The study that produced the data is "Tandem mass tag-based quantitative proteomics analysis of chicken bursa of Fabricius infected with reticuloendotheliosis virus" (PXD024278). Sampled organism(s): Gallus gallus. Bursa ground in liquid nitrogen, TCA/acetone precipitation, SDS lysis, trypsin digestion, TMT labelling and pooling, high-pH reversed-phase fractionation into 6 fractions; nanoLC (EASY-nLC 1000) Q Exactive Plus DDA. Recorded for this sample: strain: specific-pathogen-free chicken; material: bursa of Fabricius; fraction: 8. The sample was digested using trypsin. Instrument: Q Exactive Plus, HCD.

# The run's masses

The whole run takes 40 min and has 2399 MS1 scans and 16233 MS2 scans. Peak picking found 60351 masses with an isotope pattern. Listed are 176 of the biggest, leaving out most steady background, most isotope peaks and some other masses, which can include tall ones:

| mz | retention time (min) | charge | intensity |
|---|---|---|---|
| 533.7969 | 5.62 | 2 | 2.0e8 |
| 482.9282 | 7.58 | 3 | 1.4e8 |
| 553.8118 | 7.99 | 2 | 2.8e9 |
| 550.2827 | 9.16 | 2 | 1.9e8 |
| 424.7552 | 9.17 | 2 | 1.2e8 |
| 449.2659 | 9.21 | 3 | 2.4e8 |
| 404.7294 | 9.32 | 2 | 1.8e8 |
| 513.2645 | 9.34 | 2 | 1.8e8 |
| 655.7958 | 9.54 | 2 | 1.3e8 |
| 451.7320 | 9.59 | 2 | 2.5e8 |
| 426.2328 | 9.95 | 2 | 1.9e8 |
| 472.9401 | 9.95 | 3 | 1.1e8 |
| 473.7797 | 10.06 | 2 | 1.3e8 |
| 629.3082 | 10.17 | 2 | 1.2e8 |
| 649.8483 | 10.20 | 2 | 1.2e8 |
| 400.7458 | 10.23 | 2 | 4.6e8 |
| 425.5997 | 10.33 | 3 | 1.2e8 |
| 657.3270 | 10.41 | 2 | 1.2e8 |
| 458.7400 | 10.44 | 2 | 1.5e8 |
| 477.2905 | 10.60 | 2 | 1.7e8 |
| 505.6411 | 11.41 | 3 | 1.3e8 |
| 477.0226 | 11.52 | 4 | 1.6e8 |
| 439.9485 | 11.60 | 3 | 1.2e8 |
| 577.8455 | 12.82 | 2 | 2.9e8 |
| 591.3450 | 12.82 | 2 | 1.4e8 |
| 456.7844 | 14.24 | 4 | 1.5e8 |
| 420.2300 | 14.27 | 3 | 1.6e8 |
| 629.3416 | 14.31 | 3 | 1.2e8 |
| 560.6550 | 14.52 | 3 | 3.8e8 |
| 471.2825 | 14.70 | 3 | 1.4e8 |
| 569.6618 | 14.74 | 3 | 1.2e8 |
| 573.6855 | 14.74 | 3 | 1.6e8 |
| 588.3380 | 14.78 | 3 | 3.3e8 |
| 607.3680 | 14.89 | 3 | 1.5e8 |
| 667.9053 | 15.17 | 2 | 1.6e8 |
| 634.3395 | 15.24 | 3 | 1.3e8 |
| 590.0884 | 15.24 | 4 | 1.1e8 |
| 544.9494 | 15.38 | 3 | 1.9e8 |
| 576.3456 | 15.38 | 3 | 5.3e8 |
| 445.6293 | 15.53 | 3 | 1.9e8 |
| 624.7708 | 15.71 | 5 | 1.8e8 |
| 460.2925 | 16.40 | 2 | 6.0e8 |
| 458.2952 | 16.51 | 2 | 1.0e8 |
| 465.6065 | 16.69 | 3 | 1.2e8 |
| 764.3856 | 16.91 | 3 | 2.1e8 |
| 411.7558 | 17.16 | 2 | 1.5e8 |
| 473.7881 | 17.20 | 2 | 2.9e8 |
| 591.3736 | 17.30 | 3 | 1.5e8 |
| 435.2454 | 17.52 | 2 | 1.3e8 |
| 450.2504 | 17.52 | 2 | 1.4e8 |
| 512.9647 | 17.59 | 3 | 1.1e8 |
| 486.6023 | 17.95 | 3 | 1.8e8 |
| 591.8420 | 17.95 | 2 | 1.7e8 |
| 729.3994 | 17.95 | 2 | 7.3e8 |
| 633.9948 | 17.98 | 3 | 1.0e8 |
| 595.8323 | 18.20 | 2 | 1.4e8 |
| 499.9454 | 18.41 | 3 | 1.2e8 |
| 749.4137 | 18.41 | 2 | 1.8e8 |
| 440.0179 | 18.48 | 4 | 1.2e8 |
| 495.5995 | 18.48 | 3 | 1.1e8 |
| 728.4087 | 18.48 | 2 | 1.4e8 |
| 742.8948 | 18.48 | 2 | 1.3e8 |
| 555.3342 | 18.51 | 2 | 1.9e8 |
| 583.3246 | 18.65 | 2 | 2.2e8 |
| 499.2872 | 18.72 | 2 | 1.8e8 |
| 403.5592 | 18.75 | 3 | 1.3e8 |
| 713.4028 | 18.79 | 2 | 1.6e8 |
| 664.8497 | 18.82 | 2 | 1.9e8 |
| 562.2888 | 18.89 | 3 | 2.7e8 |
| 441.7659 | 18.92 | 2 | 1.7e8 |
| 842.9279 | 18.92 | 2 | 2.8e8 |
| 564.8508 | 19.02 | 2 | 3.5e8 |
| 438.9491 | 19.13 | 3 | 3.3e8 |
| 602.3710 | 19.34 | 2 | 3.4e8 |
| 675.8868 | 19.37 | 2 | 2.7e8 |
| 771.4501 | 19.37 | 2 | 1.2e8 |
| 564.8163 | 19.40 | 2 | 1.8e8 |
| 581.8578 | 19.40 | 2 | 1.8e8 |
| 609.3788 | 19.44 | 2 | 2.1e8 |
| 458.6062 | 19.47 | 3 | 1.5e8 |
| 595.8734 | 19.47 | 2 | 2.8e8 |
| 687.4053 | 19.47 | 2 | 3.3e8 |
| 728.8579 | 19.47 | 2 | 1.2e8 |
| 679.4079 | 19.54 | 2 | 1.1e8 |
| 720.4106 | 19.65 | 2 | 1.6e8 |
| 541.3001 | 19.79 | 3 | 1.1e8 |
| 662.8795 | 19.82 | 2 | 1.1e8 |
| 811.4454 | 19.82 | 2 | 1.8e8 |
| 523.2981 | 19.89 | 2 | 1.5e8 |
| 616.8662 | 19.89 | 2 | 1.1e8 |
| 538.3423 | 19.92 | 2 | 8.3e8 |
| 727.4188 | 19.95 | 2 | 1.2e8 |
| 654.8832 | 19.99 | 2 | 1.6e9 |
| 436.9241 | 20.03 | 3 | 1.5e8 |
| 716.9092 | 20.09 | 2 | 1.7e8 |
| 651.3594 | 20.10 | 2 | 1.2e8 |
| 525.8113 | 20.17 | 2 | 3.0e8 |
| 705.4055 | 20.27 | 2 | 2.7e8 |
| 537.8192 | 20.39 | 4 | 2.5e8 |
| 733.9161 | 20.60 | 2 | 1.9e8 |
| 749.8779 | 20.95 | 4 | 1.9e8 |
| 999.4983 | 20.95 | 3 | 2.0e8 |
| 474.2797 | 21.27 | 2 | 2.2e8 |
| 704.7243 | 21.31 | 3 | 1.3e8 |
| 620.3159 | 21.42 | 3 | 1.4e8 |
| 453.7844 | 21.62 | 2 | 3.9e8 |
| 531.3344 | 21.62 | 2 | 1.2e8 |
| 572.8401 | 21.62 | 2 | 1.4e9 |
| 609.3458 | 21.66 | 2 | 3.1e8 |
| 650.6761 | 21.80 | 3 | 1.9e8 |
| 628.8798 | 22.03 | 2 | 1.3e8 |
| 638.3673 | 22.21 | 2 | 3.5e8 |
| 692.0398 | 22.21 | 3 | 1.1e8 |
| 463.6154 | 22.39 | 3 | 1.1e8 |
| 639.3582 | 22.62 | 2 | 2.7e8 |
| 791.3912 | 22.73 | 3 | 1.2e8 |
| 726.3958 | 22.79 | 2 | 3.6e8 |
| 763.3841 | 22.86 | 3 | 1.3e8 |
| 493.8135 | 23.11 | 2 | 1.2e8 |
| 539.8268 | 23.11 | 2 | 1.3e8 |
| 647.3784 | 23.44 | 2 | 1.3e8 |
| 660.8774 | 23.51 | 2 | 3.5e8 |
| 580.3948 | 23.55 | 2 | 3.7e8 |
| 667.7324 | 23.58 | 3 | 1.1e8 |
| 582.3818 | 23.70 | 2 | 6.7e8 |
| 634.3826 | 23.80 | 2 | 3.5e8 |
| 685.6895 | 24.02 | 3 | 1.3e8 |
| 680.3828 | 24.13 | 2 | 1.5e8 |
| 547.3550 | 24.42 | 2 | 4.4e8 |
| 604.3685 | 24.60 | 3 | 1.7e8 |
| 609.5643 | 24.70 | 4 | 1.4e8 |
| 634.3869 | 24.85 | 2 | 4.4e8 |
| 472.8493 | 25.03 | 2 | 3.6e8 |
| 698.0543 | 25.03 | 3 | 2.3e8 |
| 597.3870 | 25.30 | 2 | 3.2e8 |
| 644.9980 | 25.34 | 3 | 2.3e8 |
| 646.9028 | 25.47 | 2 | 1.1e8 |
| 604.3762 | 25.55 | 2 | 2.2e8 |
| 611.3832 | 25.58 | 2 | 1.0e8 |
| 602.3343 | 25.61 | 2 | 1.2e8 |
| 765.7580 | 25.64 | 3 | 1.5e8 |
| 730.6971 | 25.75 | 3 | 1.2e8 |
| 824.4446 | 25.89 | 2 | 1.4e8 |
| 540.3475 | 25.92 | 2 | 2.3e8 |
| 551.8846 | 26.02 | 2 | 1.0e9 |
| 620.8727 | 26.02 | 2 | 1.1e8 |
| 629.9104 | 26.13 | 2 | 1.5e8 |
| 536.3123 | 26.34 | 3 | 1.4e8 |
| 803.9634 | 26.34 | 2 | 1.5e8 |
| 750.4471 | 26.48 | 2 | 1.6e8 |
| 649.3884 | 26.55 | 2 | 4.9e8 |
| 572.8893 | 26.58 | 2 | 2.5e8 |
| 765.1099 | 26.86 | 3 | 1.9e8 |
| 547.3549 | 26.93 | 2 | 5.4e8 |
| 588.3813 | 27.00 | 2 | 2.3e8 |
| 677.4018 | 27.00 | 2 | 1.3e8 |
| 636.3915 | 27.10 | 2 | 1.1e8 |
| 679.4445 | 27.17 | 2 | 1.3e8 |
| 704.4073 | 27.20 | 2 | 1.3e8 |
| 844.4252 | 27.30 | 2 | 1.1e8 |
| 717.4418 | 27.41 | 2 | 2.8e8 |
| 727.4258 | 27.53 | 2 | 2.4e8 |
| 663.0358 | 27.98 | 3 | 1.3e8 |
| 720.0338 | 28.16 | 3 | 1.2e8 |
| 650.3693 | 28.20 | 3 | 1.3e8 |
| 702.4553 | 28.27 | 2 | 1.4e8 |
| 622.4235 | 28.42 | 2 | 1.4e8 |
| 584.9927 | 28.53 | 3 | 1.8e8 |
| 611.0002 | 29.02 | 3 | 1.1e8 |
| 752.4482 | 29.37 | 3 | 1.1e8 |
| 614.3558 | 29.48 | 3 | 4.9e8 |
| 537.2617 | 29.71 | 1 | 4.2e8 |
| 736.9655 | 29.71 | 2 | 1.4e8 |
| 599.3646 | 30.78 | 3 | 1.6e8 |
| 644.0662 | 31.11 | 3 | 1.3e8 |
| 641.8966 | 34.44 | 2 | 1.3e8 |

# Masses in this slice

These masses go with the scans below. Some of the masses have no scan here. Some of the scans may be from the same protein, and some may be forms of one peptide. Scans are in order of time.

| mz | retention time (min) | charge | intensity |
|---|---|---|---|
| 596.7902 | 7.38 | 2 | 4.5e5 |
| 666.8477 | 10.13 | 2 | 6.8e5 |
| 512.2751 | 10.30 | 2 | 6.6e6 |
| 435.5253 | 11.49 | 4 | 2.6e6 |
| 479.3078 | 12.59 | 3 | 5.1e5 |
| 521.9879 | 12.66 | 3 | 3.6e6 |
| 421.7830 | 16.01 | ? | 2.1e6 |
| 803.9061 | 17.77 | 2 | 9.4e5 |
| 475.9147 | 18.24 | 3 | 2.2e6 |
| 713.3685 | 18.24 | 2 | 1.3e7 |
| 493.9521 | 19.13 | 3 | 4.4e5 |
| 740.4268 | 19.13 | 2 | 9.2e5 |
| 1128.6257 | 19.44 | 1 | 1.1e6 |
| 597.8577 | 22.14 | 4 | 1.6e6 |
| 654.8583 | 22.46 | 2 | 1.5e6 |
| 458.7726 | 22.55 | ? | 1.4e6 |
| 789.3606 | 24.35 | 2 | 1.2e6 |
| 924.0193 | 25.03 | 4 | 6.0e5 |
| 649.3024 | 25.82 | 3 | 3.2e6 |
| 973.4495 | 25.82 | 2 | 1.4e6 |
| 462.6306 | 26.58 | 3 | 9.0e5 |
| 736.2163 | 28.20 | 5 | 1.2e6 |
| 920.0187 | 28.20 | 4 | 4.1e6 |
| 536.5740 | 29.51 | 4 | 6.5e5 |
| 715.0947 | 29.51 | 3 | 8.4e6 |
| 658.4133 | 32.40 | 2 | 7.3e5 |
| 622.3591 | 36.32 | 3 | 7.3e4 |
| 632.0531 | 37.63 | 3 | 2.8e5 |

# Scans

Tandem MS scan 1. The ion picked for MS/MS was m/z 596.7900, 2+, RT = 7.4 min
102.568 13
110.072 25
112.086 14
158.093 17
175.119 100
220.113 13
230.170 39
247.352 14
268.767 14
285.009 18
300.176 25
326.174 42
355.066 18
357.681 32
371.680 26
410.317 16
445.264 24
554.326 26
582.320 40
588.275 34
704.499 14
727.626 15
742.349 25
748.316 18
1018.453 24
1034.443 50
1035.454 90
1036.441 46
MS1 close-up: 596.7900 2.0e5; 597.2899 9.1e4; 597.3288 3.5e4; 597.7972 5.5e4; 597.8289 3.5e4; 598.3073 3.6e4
Labelled peaks: no ion series assigned
Top hit: no peptide assigned

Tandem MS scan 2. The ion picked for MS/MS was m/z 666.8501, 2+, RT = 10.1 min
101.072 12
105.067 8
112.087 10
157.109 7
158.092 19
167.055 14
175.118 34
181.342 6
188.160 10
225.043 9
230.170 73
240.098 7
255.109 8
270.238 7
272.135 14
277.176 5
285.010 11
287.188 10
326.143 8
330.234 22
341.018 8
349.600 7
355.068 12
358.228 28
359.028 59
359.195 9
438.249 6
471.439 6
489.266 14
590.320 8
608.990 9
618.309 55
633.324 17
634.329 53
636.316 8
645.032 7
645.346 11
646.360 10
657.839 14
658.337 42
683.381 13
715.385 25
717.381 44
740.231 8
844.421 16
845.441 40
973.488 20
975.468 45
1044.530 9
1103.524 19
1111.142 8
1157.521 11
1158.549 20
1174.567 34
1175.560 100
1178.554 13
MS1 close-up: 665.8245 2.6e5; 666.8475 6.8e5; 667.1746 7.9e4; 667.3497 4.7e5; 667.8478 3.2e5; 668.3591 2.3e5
Labelled peaks: 101.07 = imm. Q, 112.09 = imm. R-NH3, 157.11 = y1-H2O, 158.09 = y1-NH3, 175.12 = y1, 230.17 = cleaved tag, 272.14 = y2-NH3, 330.23 = a1, 358.23 = b1, 489.27 = b2, 590.32 = a3, 618.31 = b3, 657.84 = precursor-H2O(2+), 658.34 = precursor-NH3(2+), 715.39 = y6, 717.38 = b4, 844.42 = y7, 845.44 = b5, 973.49 = b6, 975.47 = y8, 1044.53 = b7
Top hit: [TMT6plex]-QMEVQQANR, probability 0.99
Protein: Dynactin subunit 1 (DCTN1, P35458)

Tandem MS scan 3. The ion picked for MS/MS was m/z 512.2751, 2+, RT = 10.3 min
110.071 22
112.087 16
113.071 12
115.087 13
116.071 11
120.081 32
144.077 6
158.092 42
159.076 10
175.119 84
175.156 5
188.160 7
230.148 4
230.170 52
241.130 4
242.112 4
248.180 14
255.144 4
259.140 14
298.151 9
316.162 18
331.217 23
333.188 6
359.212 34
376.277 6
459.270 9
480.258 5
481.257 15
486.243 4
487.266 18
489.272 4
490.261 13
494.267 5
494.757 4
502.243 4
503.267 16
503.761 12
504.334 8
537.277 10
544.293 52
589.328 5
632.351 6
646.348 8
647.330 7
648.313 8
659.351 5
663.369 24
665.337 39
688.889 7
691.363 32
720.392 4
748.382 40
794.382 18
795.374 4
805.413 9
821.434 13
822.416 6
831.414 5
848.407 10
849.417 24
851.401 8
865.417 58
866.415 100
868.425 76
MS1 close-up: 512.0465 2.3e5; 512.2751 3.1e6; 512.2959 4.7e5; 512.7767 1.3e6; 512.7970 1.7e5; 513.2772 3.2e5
Labelled peaks: 112.09 = imm. R-NH3, 120.08 = imm. F, 158.09 = y1-NH3, 159.08 = internal GT, 175.12 = y1, 230.17 = cleaved tag, 259.14 = y2-NH3, 316.16 = y3-NH3, 331.22 = a1, 333.19 = y3, 359.21 = b1, 480.26 = y4, 487.27 = b2, 503.27 = precursor-H2O(2+), 503.76 = precursor-NH3(2+), 537.28 = y5, 544.29 = b3, 647.33 = y6-H2O, 648.31 = y6-NH3, 663.37 = a4, 665.34 = y6, 691.36 = b4, 720.39 = a5, 748.38 = b5, 831.41 = b6-H2O
Top hit: [TMT6plex]-EQGFGTR, probability 0.99
Protein: Nucleoporin NUP188 (NUP188, A0A8V1A9R3)

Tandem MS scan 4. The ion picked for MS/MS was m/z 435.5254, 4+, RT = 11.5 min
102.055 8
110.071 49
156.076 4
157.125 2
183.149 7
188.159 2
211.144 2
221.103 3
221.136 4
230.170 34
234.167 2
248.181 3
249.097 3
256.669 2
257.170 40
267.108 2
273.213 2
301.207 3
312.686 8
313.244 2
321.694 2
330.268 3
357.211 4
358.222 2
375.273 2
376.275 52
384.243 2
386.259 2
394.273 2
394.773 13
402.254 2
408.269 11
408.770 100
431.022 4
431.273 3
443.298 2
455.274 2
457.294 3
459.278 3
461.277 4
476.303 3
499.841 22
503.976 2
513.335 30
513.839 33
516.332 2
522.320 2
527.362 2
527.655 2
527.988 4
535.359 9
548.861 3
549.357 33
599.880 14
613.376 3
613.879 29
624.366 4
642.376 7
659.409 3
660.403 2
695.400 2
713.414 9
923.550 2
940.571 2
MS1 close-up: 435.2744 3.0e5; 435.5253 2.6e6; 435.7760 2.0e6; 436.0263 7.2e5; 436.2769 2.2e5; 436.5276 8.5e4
Labelled peaks: 102.06 = imm. E, 110.07 = imm. H, 183.15 = internal PI-CO, 211.14 = internal PI, 230.17 = cleaved tag, 249.10 = internal EH-H2O, 257.17 = y2(2+), 267.11 = internal EH, 273.21 = a1, 301.21 = b1, 312.69 = y3-H2O(2+), 321.69 = y3(2+), 357.21 = y4(2+), 376.28 = y1, 384.24 = b2-H2O, 402.25 = b2, 408.77 = b4(2+), 431.02 = precursor-H2O(4+), 431.27 = precursor-H2O(4+) M+1, 455.27 = b9(3+), 457.29 = b5(2+), 459.28 = b3, 513.34 = y2, 513.84 = b6(2+), 516.33 = internal TGK[TMT6plex], 549.36 = b7(2+), 613.88 = b8(2+), 624.37 = y3-H2O, 642.38 = y3, 695.40 = y4-H2O, 713.41 = y4, 923.55 = y6
Top hit: [TMT6plex]-ATGK[TMT6plex]PIAEHK[TMT6plex], probability 0.99
Protein: Malic enzyme (LOC121108229, A0A8V0YCT5)

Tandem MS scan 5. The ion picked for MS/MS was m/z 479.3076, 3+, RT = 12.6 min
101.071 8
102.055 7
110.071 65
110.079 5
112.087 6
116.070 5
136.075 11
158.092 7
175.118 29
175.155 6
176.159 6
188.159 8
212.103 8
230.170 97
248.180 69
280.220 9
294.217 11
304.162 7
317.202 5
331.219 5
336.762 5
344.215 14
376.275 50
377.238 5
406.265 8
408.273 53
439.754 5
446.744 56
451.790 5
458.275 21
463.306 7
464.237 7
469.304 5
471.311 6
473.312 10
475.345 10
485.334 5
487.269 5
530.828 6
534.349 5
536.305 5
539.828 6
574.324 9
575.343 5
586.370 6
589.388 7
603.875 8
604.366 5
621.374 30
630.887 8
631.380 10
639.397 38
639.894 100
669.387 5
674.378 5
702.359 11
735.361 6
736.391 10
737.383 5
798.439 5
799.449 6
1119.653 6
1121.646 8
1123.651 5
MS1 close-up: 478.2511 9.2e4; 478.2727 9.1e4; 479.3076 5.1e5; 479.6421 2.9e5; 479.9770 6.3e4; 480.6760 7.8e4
Labelled peaks: 230.17 = cleaved tag, 294.22 = b1(2+), 376.28 = y1, 408.27 = b3(2+), 451.79 = b4(2+), 463.31 = y2, 473.31 = precursor-H2O(3+), 530.83 = b6(2+), 534.35 = y3, 621.37 = y4, 736.39 = y5
Top hit: [TMT6plex]-K[TMT6plex]LDSASK[TMT6plex], probability 0.99
Protein: Dynactin subunit 1 (DCTN1, P35458)

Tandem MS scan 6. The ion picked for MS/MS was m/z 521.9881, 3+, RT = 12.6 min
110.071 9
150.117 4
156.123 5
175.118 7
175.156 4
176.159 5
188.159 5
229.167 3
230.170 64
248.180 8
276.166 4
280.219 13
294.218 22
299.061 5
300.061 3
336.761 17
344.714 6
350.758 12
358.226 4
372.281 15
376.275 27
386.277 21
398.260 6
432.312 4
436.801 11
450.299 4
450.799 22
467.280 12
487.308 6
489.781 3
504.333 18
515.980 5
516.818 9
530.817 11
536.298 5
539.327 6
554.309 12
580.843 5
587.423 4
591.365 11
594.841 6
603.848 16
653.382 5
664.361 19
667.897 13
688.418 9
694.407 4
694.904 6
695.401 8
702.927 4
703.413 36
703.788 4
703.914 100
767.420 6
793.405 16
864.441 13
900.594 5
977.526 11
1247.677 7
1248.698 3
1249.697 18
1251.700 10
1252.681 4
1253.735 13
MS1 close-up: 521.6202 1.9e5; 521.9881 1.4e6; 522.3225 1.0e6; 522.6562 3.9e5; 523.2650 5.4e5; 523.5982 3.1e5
Labelled peaks: 230.17 = cleaved tag, 294.22 = b1(2+), 350.76 = b2(2+), 376.28 = y1, 386.28 = b3(2+), 450.80 = b4(2+), 487.31 = y2-NH3, 504.33 = y2, 515.98 = precursor-H2O(3+), 530.82 = b5(2+), 587.42 = b1, 594.84 = b6(2+), 664.36 = y3, 793.41 = y4, 864.44 = y5, 900.59 = b4, 977.53 = y6
Top hit: [TMT6plex]-K[TMT6plex]LAEC[Carbamidomethyl]QK[TMT6plex], probability 0.99
Protein: Hsp90 co-chaperone Cdc37 (CDC37, O57476)

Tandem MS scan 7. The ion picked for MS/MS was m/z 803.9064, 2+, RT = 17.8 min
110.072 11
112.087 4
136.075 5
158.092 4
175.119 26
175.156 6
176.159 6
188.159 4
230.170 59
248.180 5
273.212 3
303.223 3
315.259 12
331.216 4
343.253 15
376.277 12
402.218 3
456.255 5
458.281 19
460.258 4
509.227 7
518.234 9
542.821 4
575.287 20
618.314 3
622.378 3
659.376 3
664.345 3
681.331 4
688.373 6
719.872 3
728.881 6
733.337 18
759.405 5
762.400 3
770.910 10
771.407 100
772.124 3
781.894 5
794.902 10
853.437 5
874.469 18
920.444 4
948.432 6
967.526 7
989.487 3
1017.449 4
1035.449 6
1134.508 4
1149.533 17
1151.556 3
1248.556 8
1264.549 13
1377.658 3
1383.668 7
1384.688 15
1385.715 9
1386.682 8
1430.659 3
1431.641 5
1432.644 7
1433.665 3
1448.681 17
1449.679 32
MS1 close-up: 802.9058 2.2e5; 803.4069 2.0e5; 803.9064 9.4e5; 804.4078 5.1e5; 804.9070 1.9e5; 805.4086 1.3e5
Labelled peaks: 112.09 = imm. R-NH3, 158.09 = y1-NH3, 175.12 = y1, 230.17 = cleaved tag, 315.26 = a1, 343.25 = b1, 456.26 = y4-NH3, 458.28 = b2, 618.31 = b3, 659.38 = y6, 733.34 = b4, 794.90 = precursor-H2O(2+), 874.47 = y8, 948.43 = b6, 989.49 = y9, 1017.45 = b7-H2O, 1035.45 = b7, 1134.51 = b8, 1149.53 = y10, 1248.56 = b9, 1264.55 = y11
Top hit: [TMT6plex]-LDC[Carbamidomethyl]DTNSVNLAR, probability 0.99
Protein: E3 ubiquitin-protein ligase (RNF146, A0A8V0XC69)

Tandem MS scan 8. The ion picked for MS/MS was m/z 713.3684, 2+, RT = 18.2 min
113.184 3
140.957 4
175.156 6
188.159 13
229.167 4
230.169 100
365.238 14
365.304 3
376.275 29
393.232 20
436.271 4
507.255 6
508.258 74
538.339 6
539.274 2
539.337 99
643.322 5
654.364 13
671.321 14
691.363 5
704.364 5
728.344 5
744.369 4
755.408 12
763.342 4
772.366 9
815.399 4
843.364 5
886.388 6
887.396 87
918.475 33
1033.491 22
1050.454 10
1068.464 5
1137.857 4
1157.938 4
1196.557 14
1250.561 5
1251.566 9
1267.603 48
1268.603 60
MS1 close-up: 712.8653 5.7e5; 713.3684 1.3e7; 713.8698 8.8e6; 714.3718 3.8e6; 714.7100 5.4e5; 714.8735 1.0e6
Labelled peaks: 230.17 = cleaved tag, 365.24 = a1, 376.28 = y1, 393.23 = b1, 508.26 = b2, 539.34 = y2, 643.32 = a3, 654.36 = y3, 671.32 = b3, 704.36 = precursor-H2O(2+), 744.37 = a4, 755.41 = y4, 772.37 = b4, 887.40 = b5, 918.48 = y5, 1033.49 = y6, 1050.45 = b6
Top hit: [TMT6plex]-YDYTDYK[TMT6plex], probability 0.99
Protein: Aldo-keto reductase family 1 member A1 (AKR1A1, Q5ZK84)

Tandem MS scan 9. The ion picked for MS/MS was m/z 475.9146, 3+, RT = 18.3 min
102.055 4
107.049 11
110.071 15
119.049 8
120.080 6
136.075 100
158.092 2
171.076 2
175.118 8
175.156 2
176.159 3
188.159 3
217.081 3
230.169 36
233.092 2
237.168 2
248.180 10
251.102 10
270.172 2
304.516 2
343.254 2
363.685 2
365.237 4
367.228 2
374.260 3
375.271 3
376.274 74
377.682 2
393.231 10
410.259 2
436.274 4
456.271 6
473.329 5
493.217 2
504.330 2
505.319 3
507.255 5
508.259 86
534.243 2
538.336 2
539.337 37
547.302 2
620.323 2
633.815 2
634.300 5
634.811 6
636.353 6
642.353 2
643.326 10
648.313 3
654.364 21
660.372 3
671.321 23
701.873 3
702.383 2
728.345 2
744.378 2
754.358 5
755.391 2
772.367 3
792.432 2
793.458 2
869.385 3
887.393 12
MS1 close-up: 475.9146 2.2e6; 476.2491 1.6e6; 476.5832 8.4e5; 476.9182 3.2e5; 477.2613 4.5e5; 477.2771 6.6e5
Same neutral mass as scan 8, at another charge and at about the same time. Shared peaks include that scan's b1, b2, b3, b4, b5, y1, y2 and y3.
Labelled peaks: 136.08 = imm. Y, 217.08 = internal TD, 230.17 = cleaved tag, 270.17 = y2(2+), 365.24 = a1, 376.27 = y1, 393.23 = b1, 508.26 = b2, 539.34 = y2, 636.35 = y3-H2O, 643.33 = a3, 654.36 = y3, 671.32 = b3, 744.38 = a4, 754.36 = b4-H2O, 772.37 = b4, 869.39 = b5-H2O, 887.39 = b5
Top hit: [TMT6plex]-YDYTDYK[TMT6plex], probability 0.95
Protein: Aldo-keto reductase family 1 member A1 (AKR1A1, Q5ZK84)

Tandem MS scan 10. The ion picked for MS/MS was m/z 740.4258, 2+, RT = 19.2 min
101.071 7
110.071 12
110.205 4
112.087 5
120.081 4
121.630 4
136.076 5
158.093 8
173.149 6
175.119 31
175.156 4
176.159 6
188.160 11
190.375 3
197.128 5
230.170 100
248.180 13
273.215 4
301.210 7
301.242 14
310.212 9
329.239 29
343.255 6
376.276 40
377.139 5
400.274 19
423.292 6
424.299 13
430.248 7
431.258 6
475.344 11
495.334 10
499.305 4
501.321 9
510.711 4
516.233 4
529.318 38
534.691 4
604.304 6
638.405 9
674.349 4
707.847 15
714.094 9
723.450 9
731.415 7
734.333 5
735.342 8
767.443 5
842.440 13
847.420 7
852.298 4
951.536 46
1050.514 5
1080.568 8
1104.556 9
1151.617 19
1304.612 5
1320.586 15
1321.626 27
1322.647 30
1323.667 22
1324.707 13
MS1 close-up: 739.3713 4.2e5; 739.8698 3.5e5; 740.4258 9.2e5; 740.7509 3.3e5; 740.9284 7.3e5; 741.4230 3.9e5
Labelled peaks: 136.08 = imm. Y, 230.17 = cleaved tag, 301.24 = a1, 329.24 = b1, 376.28 = y1, 400.27 = b2, 475.34 = y2, 501.32 = a3, 529.32 = b3, 638.41 = y3, 731.42 = precursor-H2O(2+), 767.44 = y4, 842.44 = b6, 951.54 = y6, 1080.57 = y7, 1104.56 = b8, 1151.62 = y8
Top hit: [TMT6plex]-VAEPSEYVK[TMT6plex], probability 0.99
Protein: Zinc finger protein 516 (ZNF516, A0A8V0XYX3)

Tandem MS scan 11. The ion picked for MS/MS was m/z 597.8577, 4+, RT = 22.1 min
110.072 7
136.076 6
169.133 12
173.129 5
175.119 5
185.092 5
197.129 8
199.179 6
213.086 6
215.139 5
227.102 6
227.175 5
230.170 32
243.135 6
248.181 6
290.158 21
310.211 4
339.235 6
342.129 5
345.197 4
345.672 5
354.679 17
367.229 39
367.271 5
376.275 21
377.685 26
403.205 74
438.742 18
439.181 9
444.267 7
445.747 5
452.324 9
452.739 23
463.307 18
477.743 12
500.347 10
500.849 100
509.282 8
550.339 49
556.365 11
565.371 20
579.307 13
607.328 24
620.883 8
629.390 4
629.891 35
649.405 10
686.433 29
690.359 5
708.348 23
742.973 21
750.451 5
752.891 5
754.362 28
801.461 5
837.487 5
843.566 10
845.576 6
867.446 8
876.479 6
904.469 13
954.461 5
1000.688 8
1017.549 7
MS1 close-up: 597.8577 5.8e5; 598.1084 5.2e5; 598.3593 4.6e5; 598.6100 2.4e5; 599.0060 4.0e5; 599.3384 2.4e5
Labelled peaks: 110.07 = imm. H, 169.13 = internal PV-CO, 185.09 = internal PD-CO, 197.13 = internal PV, 199.18 = internal LL-CO, 213.09 = internal PD, 215.14 = internal LE-CO, 227.10 = internal EP, 227.18 = internal LL, 230.17 = cleaved tag, 243.14 = internal LE, 290.16 = b3(2+), 310.21 = internal PVL, 339.24 = a1, 342.13 = internal PDE, 345.67 = b4-H2O(2+), 354.68 = b4(2+), 367.23 = b1, 367.27 = y2(2+), 376.28 = y1, 403.21 = b5(2+), 439.18 = internal PDEP, 452.32 = y4(2+), 452.74 = b6(2+), 500.85 = y5(2+), 509.28 = b7(2+), 556.37 = y6-H2O(2+), 565.37 = y6(2+), 579.31 = b3, 620.88 = y7-H2O(2+), 629.89 = y7(2+), 686.43 = y8(2+), 708.35 = b4, 742.97 = y9(2+), 876.48 = a6, 904.47 = b6, 1000.69 = y5, 1017.55 = b7
Top hit: [TMT6plex]-HPDEPVLLEEPGIK[TMT6plex]K[TMT6plex], probability 0.99
Protein: Aldo-keto reductase family 1 member A1 (AKR1A1, Q5ZK84)

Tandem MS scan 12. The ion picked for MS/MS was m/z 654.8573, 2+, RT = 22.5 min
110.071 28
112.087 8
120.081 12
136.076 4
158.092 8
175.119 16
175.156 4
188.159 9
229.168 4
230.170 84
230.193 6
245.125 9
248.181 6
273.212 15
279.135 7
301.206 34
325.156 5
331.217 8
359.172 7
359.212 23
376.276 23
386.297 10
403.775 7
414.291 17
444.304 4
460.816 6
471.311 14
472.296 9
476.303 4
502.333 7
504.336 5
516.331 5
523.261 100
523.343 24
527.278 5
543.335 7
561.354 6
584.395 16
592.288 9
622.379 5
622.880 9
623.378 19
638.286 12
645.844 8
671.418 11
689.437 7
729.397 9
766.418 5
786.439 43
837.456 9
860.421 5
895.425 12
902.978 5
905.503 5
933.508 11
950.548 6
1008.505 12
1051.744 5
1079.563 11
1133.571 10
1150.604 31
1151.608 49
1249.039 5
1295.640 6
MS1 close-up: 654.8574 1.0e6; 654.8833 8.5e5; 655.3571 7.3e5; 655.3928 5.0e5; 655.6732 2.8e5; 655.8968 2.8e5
Labelled peaks: 112.09 = imm. R-NH3, 120.08 = imm. F, 158.09 = y1-NH3, 175.12 = y1, 230.17 = cleaved tag, 245.13 = y2-NH3, 273.21 = a1, 301.21 = b1, 359.17 = y3-NH3, 386.30 = a2, 414.29 = b2, 471.31 = b3, 523.26 = y4, 584.40 = b4, 638.29 = y5, 645.84 = precursor-H2O(2+), 671.42 = b5, 895.43 = y8, 933.51 = b7, 1008.51 = y9
Top hit: [TMT6plex]-AIGLSN[Deamidated]FNSR, probability 0.99
Protein: Aldo-keto reductase family 1 member A1 (AKR1A1, Q5ZK84)

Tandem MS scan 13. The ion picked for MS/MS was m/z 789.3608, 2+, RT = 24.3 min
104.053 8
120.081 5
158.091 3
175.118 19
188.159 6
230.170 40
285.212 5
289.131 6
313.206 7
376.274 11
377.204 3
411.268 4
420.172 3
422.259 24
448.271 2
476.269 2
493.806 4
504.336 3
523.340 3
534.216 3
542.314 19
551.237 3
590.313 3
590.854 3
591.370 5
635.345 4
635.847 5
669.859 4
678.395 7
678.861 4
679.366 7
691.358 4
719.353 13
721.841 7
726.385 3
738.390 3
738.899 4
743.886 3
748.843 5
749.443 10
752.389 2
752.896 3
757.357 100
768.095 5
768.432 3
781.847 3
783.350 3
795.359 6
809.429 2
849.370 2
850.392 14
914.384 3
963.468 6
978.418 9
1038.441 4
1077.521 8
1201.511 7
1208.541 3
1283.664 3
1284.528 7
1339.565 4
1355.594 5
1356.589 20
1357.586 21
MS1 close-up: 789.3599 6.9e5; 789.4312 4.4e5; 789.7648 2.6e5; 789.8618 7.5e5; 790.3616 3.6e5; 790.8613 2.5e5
Labelled peaks: 104.05 = imm. M, 158.09 = y1-NH3, 175.12 = y1, 230.17 = cleaved tag, 289.13 = y2-NH3, 377.20 = b1, 420.17 = y3-NH3, 476.27 = b2-CH4SO, 534.22 = y4-NH3, 551.24 = y4, 590.31 = b3-CH4SO, 719.35 = b4-CH4SO, 757.36 = precursor-CH4SO(2+), 783.35 = b4, 795.36 = y6, 850.39 = b5-CH4SO, 914.38 = b5, 963.47 = b6-CH4SO, 1038.44 = y8, 1077.52 = b7-CH4SO, 1201.51 = y9
Top hit: [TMT6plex]-M[Oxidation]YNEMINMMR, probability 0.90
Protein: Lipase (LIPA, A0A8V0ZBM1)

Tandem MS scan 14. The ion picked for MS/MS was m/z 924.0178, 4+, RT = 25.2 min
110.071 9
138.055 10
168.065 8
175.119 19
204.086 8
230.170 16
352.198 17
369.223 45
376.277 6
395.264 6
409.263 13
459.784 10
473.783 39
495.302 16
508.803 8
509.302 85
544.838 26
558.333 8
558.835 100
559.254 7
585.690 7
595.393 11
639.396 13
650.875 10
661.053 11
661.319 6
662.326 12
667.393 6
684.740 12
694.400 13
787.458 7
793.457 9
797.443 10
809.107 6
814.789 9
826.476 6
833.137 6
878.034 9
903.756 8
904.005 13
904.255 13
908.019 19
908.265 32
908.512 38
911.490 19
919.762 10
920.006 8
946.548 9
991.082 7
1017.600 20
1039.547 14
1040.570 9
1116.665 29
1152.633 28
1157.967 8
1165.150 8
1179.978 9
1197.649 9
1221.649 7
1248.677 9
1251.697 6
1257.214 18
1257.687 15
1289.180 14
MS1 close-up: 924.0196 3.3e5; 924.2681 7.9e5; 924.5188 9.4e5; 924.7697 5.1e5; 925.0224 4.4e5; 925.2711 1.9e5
Labelled peaks: 175.12 = y1, 230.17 = cleaved tag, 352.20 = y3-NH3, 369.22 = y3, 409.26 = b3(2+), 473.78 = b4(2+), 509.30 = b5(2+), 558.84 = b6(2+), 585.69 = b10(3+), 595.39 = y5, 639.40 = internal PSPK[TMT6plex], 650.88 = b8(2+), 661.05 = b12(3+), 797.44 = y7, 814.79 = b16(3+), 878.03 = b10(2+), 908.02 = precursor-CH4SO(4+), 908.27 = precursor-CH4SO(4+) M+1, 908.51 = precursor-CH4SO(4+) M+2, 911.49 = y8, 919.76 = precursor-NH3(4+), 920.01 = precursor-NH3(4+) M+1, 946.55 = b4, 991.08 = b12(2+), 1017.60 = b5, 1039.55 = y9, 1116.67 = b6, 1152.63 = y10, 1251.70 = y11, 1289.18 = y21(2+)
Top hit: [TMT6plex]-K[TMT6plex]TEEAVPSPK[TMT6plex]PEVM[Oxidation]NTVLQNSDLLPPR, probability 0.99
Protein: Coatomer subunit beta' (COPB2, A0A8V1A960)

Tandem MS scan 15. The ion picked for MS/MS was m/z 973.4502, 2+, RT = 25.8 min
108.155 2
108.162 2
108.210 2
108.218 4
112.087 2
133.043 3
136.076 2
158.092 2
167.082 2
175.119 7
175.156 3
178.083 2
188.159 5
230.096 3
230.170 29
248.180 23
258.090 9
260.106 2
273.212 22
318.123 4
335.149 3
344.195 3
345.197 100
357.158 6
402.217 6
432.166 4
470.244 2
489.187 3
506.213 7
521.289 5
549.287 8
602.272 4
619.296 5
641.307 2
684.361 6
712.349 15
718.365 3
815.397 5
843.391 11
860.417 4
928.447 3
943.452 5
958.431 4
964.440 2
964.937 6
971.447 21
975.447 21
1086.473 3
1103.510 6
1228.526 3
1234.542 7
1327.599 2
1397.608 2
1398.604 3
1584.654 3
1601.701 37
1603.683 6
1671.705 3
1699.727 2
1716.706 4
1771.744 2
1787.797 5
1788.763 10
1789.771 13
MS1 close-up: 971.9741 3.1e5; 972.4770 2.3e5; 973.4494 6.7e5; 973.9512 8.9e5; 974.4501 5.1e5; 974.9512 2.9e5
Labelled peaks: 112.09 = imm. R-NH3, 133.04 = imm. C(cam), 136.08 = imm. Y, 158.09 = y1-NH3, 175.12 = y1, 230.10 = internal PC[Carbamidomethyl]-CO, 230.17 = cleaved tag, 258.09 = internal PC[Carbamidomethyl], 260.11 = internal MQ, 318.12 = y2-NH3, 335.15 = y2, 345.20 = b1, 357.16 = internal MQP, 402.22 = b2, 432.17 = y3-NH3, 470.24 = internal PC[Carbamidomethyl]VL, 489.19 = y4-NH3, 506.21 = y4, 521.29 = a3, 549.29 = b3, 602.27 = y5-NH3, 619.30 = y5, 641.31 = internal PC[Carbamidomethyl]VLGN, 712.35 = b4, 718.37 = y6, 815.40 = a5, 843.39 = b5, 943.45 = a6, 964.44 = precursor-H2O(2+), 964.94 = precursor-NH3(2+), 971.45 = b6, 975.45 = y8, 1086.47 = y9-NH3, 1103.51 = y9, 1228.53 = b8, 1234.54 = y10, 1327.60 = b9, 1397.61 = y11, 1398.60 = y11 M+1, 1601.70 = y13
Top hit: [TMT6plex]-N[Deamidated]GFYMQPC[Carbamidomethyl]VLGNC[Carbamidomethyl]R, probability 0.99
Protein: Aldehyde dehydrogenase 9 family member A1 (ALDH9A1, A0A8V0Y9P9)

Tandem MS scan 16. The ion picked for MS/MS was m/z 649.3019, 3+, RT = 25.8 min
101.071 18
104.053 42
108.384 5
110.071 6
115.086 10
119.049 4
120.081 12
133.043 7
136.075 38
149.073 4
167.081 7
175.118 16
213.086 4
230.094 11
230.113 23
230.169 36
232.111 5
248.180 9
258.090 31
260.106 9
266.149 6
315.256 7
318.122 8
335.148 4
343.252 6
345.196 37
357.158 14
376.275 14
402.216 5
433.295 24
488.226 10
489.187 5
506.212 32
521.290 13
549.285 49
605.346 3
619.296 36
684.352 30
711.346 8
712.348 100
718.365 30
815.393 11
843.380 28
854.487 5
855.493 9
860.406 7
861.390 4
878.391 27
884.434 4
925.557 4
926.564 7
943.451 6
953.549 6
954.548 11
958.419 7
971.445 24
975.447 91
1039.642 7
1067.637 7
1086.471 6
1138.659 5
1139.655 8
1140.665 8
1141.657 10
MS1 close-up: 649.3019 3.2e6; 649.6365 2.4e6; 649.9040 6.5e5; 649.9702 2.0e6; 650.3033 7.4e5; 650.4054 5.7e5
The same neutral mass as scan 15, in a different charge state and at about the same time. Shared peaks include scan 15's b5, b6, y1, y2, y4, y5, y6 and y8.
Labelled peaks: 101.07 = imm. Q, 104.05 = imm. M, 120.08 = imm. F, 133.04 = imm. C(cam), 136.08 = imm. Y, 175.12 = y1, 230.09 = internal PC[Carbamidomethyl]-CO, 230.17 = cleaved tag, 232.11 = internal MQ-CO, 258.09 = internal PC[Carbamidomethyl], 260.11 = internal MQ, 318.12 = y2-NH3, 335.15 = y2, 345.20 = b1, 357.16 = internal MQP, 402.22 = b2, 488.23 = y8(2+), 489.19 = y4-NH3, 506.21 = y4, 521.29 = a3, 549.29 = b3, 619.30 = y5, 684.35 = a4, 712.35 = b4, 718.37 = y6, 815.39 = a5, 843.38 = b5, 878.39 = y7, 943.45 = a6, 958.42 = y8-NH3, 971.45 = b6, 975.45 = y8, 1086.47 = y9-NH3
Top hit: [TMT6plex]-N[Deamidated]GFYMQPC[Carbamidomethyl]VLGNC[Carbamidomethyl]R, probability 0.99
Protein: Aldehyde dehydrogenase 9 family member A1 (ALDH9A1, A0A8V0Y9P9)

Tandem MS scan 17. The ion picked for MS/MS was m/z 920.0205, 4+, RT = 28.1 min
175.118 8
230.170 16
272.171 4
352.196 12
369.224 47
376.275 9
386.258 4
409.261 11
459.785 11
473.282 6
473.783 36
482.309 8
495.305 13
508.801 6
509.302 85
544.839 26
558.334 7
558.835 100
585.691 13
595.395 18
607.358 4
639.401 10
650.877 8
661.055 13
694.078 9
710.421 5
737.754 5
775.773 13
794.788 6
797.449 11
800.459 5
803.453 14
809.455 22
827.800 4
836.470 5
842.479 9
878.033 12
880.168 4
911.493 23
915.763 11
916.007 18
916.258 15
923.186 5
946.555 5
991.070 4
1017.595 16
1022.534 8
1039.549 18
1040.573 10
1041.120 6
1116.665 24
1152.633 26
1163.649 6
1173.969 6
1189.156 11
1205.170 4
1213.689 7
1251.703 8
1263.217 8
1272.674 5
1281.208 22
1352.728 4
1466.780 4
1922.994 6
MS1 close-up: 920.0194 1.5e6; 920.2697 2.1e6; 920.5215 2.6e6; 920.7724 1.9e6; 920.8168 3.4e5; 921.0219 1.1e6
Against scan 14, this peptide measures about 15.99 Da lighter. Shared peaks include scan 14's y1, y3, y5, y7, y8, y9, y10 and y11. Shifted by that mass, divided by the ion's charge: that scan's b16(3+) to 809.46, y21(2+) to 1281.21.
Labelled peaks: 175.12 = y1, 230.17 = cleaved tag, 272.17 = y2, 352.20 = y3-NH3, 369.22 = y3, 409.26 = b3(2+), 473.78 = b4(2+), 482.31 = y4, 509.30 = b5(2+), 558.84 = b6(2+), 585.69 = b10(3+), 595.40 = y5, 607.36 = b7(2+), 639.40 = internal PSPK[TMT6plex], 650.88 = b8(2+), 661.06 = b12(3+), 694.08 = b13(3+), 710.42 = y6, 737.75 = b14(3+), 775.77 = b15(3+), 797.45 = y7, 809.46 = b16(3+), 842.48 = b17(3+), 878.03 = b10(2+), 880.17 = b18(3+), 911.49 = y8, 915.76 = precursor-NH3(4+), 916.01 = precursor-NH3(4+) M+1, 916.26 = precursor-NH3(4+) M+2, 946.56 = b4, 1017.60 = b5, 1039.55 = y9, 1116.67 = b6, 1152.63 = y10, 1189.16 = y19(2+), 1205.17 = b16-NH3(2+), 1213.69 = b16(2+), 1251.70 = y11, 1263.22 = b17(2+), 1272.67 = y21-NH3(2+), 1281.21 = y21(2+), 1466.78 = y13, 1922.99 = y17
Top hit: [TMT6plex]-K[TMT6plex]TEEAVPSPK[TMT6plex]PEVMNTVLQNSDLLPPR, probability 0.99
Protein: Coatomer subunit beta' (COPB2, A0A8V1A960)

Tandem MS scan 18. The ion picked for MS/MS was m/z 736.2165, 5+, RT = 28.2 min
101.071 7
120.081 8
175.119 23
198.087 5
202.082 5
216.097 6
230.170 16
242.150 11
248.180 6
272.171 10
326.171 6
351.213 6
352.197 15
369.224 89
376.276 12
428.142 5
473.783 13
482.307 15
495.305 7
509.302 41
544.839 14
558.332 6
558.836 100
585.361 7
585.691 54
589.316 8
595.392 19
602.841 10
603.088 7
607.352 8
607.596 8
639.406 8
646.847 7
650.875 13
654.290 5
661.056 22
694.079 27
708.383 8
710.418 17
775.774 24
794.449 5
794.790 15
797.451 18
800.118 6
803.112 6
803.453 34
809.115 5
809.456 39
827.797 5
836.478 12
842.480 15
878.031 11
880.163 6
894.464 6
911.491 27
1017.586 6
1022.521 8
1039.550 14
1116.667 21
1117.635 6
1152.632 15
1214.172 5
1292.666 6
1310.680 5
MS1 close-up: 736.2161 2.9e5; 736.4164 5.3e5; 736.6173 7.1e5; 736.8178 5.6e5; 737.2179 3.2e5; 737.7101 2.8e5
Same neutral mass as scan 17, in a different charge state and at about the same time. Recurring here: that scan's y3, y4, y5, y6, y7, y8, y9 and y10.
Labelled peaks: 101.07 = imm. Q, 175.12 = y1, 198.09 = internal NT-H2O, 202.08 = internal NS, 216.10 = internal NT, 230.17 = cleaved tag, 242.15 = internal LQ, 272.17 = y2, 326.17 = internal PEV, 351.21 = y3-H2O, 352.20 = y3-NH3, 369.22 = y3, 473.78 = b4(2+), 482.31 = y4, 509.30 = b5(2+), 558.84 = b6(2+), 585.69 = b10(3+), 595.39 = y5, 639.41 = internal PSPK[TMT6plex], 650.88 = b8(2+), 661.06 = b12(3+), 694.08 = b13(3+), 710.42 = y6, 775.77 = b15(3+), 797.45 = y7, 809.46 = b16(3+), 842.48 = b17(3+), 878.03 = b10(2+), 894.46 = y8-NH3, 911.49 = y8, 1017.59 = b5, 1022.52 = y9-NH3, 1039.55 = y9, 1116.67 = b6, 1152.63 = y10
Top hit: [TMT6plex]-K[TMT6plex]TEEAVPSPK[TMT6plex]PEVMNTVLQNSDLLPPR, probability 0.99
Protein: Coatomer subunit beta' (COPB2, A0A8V1A960)

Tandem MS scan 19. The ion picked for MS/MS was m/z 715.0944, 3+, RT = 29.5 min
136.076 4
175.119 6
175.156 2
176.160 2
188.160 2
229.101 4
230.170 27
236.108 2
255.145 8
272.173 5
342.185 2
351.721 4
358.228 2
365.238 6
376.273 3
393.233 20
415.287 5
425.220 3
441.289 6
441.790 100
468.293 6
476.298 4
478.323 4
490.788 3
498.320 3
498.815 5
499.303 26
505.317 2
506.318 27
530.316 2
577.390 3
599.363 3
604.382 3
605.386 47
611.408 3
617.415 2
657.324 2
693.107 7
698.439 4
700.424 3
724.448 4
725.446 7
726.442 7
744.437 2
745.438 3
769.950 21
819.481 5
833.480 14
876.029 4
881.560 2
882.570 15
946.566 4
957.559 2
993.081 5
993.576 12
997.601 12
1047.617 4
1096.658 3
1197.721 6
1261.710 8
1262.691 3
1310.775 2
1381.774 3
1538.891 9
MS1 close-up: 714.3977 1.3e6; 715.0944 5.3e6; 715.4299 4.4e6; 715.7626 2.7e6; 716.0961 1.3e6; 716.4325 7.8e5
Labelled peaks: 136.08 = imm. Y, 175.12 = y1, 229.10 = internal PM, 230.17 = cleaved tag, 255.15 = y2-NH3, 272.17 = y2, 342.19 = internal PML, 365.24 = a1, 393.23 = b1, 415.29 = internal GK[TMT6plex], 441.79 = y6(2+), 468.29 = y4, 478.32 = a2, 490.79 = y7-NH3(2+), 499.30 = y7(2+), 506.32 = b2, 530.32 = internal N[Deamidated]GK[TMT6plex], 577.39 = a3, 599.36 = y9(2+), 605.39 = b3, 611.41 = internal GK[TMT6plex]PV, 657.32 = internal PMLTVN[Deamidated], 769.95 = y12(2+), 819.48 = y13(2+), 833.48 = b5, 876.03 = y14(2+), 882.57 = y6, 946.57 = b6, 997.60 = y7, 1047.62 = b7, 1096.66 = y8, 1197.72 = y9, 1261.71 = b9, 1538.89 = y12
Top hit: [TMT6plex]-YIVPMLTVN[Deamidated]GK[TMT6plex]PVPR, probability 0.99
Protein: Aldo-keto reductase family 1 member A1 (AKR1A1, Q5ZK84)

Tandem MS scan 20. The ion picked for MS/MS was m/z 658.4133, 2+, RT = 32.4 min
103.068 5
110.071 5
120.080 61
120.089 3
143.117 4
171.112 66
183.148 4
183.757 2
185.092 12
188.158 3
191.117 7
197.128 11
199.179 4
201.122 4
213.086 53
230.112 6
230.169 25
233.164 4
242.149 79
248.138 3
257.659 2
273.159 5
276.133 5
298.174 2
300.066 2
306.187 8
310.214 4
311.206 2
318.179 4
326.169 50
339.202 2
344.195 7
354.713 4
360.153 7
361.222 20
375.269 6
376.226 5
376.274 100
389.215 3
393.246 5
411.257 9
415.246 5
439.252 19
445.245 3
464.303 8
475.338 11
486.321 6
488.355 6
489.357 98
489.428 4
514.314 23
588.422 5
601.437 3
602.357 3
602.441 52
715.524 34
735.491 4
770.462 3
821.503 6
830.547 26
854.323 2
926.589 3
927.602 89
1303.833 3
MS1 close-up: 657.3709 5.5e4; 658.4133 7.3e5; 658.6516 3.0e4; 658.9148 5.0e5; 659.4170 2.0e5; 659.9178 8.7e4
Labelled peaks: 120.08 = imm. F, 143.12 = a2, 171.11 = b2, 185.09 = internal PD-CO, 213.09 = internal PD, 230.17 = cleaved tag, 242.15 = b3, 276.13 = internal GAF, 326.17 = internal PDL, 360.15 = internal FPD, 361.22 = a4, 376.27 = y1, 389.22 = b4, 439.25 = internal PDLL, 464.30 = y6(2+), 489.36 = y2, 602.44 = y3, 715.52 = y4, 830.55 = y5, 927.60 = y6
Top hit: LGAFPDLLIK[TMT6plex], probability 0.99
Protein: Lipase (LIPA, A0A8V0ZBM1)

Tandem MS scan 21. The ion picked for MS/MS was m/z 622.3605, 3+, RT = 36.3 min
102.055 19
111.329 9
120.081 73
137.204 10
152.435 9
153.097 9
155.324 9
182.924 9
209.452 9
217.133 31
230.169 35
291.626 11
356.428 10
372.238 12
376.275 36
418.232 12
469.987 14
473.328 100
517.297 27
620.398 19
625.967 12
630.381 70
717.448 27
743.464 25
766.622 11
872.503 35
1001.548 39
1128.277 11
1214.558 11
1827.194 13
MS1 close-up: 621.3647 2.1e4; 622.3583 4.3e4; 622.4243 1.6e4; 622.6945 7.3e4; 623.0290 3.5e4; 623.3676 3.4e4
Labelled peaks: 102.06 = imm. E, 120.08 = imm. F, 230.17 = cleaved tag, 376.28 = y1, 418.23 = b2, 473.33 = y2, 517.30 = b3, 620.40 = y3, 630.38 = b4, 717.45 = y4, 743.46 = b5, 872.50 = b6, 1001.55 = b7
Top hit: [TMT6plex]-GMVILEEFPFPK[TMT6plex], probability 0.99
Protein: KAT8 regulatory NSL complex subunit 1 like (KANSL1L, A0A8V0YAS4)

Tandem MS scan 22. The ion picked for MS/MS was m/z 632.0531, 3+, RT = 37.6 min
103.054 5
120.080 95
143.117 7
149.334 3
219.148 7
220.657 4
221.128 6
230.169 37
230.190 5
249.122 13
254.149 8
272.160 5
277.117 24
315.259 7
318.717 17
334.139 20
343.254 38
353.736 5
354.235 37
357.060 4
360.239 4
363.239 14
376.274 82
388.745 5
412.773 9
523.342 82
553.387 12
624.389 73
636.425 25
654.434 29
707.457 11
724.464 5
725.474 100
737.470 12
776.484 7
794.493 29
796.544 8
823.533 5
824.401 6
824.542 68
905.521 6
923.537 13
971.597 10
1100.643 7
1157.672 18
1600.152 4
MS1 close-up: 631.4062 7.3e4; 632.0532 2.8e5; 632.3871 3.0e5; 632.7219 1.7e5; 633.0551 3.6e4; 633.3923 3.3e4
Labelled peaks: 120.08 = imm. F, 221.13 = internal TF-CO, 230.17 = cleaved tag, 249.12 = internal TF, 254.15 = internal TAV-H2O, 272.16 = internal TAV, 277.12 = internal FE, 315.26 = a1, 334.14 = internal FEG, 343.25 = b1, 360.24 = y4-H2O(2+), 376.27 = y1, 388.75 = y5-H2O(2+), 523.34 = y2, 553.39 = b3, 624.39 = y3, 636.43 = b4-H2O, 654.43 = b4, 707.46 = b5-H2O, 725.47 = b5, 737.47 = y4, 776.48 = y5-H2O, 794.49 = y5, 796.54 = a6, 824.54 = b6, 905.52 = y6-H2O, 923.54 = y6, 1100.64 = b8, 1157.67 = b9
Top hit: [TMT6plex]-LPLTAVFEGLTFK[TMT6plex], probability 0.99
Protein: Nucleoporin 160 (NUP160, A0A8V0ZYG0)

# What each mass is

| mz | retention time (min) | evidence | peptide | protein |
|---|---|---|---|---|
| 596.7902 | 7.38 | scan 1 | unassigned | - |
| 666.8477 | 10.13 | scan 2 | [TMT6plex]-QMEVQQANR | DCTN1 |
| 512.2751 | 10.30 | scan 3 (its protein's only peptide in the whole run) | [TMT6plex]-EQGFGTR | NUP188 (rests on one peptide) |
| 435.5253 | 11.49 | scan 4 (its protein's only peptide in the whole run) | [TMT6plex]-ATGK[TMT6plex]PIAEHK[TMT6plex] | Malic enzyme (A0A8V0YCT5) (rests on one peptide) |
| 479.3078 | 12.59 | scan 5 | [TMT6plex]-K[TMT6plex]LDSASK[TMT6plex] | DCTN1 |
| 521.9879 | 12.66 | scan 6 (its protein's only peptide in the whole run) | [TMT6plex]-K[TMT6plex]LAEC[Carbamidomethyl]QK[TMT6plex] | CDC37 (rests on one peptide) |
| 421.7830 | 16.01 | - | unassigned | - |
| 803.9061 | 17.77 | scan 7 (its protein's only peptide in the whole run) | [TMT6plex]-LDC[Carbamidomethyl]DTNSVNLAR | RNF146 (rests on one peptide) |
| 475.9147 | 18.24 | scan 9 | [TMT6plex]-YDYTDYK[TMT6plex] | AKR1A1 |
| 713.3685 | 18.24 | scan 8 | [TMT6plex]-YDYTDYK[TMT6plex] | AKR1A1 |
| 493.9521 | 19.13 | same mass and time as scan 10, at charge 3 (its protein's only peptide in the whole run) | [TMT6plex]-VAEPSEYVK[TMT6plex] | ZNF516 (rests on one peptide) |
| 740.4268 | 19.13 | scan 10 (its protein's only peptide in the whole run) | [TMT6plex]-VAEPSEYVK[TMT6plex] | ZNF516 (rests on one peptide) |
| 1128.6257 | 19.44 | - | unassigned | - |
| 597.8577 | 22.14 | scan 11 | [TMT6plex]-HPDEPVLLEEPGIK[TMT6plex]K[TMT6plex] | AKR1A1 |
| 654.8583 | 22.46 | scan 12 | [TMT6plex]-AIGLSN[Deamidated]FNSR | AKR1A1 |
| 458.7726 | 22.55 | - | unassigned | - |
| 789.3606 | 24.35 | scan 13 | [TMT6plex]-M[Oxidation]YNEMINMMR | LIPA |
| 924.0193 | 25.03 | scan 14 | [TMT6plex]-K[TMT6plex]TEEAVPSPK[TMT6plex]PEVM[Oxidation]NTVLQNSDLLPPR | COPB2 |
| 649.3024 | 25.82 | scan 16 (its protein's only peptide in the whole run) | [TMT6plex]-N[Deamidated]GFYMQPC[Carbamidomethyl]VLGNC[Carbamidomethyl]R | ALDH9A1 (rests on one peptide) |
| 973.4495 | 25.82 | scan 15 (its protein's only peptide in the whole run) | [TMT6plex]-N[Deamidated]GFYMQPC[Carbamidomethyl]VLGNC[Carbamidomethyl]R | ALDH9A1 (rests on one peptide) |
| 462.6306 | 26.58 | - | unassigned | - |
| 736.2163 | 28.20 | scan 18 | [TMT6plex]-K[TMT6plex]TEEAVPSPK[TMT6plex]PEVMNTVLQNSDLLPPR | COPB2 |
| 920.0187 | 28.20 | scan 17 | [TMT6plex]-K[TMT6plex]TEEAVPSPK[TMT6plex]PEVMNTVLQNSDLLPPR | COPB2 |
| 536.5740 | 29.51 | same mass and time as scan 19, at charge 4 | [TMT6plex]-YIVPMLTVN[Deamidated]GK[TMT6plex]PVPR | AKR1A1 |
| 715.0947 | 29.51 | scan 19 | [TMT6plex]-YIVPMLTVN[Deamidated]GK[TMT6plex]PVPR | AKR1A1 |
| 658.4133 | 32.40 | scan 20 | LGAFPDLLIK[TMT6plex] | LIPA |
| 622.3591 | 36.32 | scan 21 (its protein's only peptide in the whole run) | [TMT6plex]-GMVILEEFPFPK[TMT6plex] | KANSL1L (rests on one peptide) |
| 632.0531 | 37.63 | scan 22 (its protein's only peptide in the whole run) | [TMT6plex]-LPLTAVFEGLTFK[TMT6plex] | NUP160 (rests on one peptide) |

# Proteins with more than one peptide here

- Scans 2 and 5: 2 peptides of Dynactin subunit 1 (DCTN1, P35458). These scans cover residues 568-576 and 972-978 of its 1224 residues.
- Scans 8, 9, 11, 12 and 19: 4 peptides of Aldo-keto reductase family 1 member A1 (AKR1A1, Q5ZK84). These scans cover residues 137-143, 160-169, 224-238 and 300-314 of its 327 residues.
- Scans 13 and 20: 2 peptides of Lipase (LIPA, A0A8V0ZBM1). These scans cover residues 213-222 and 384-393 of its 396 residues.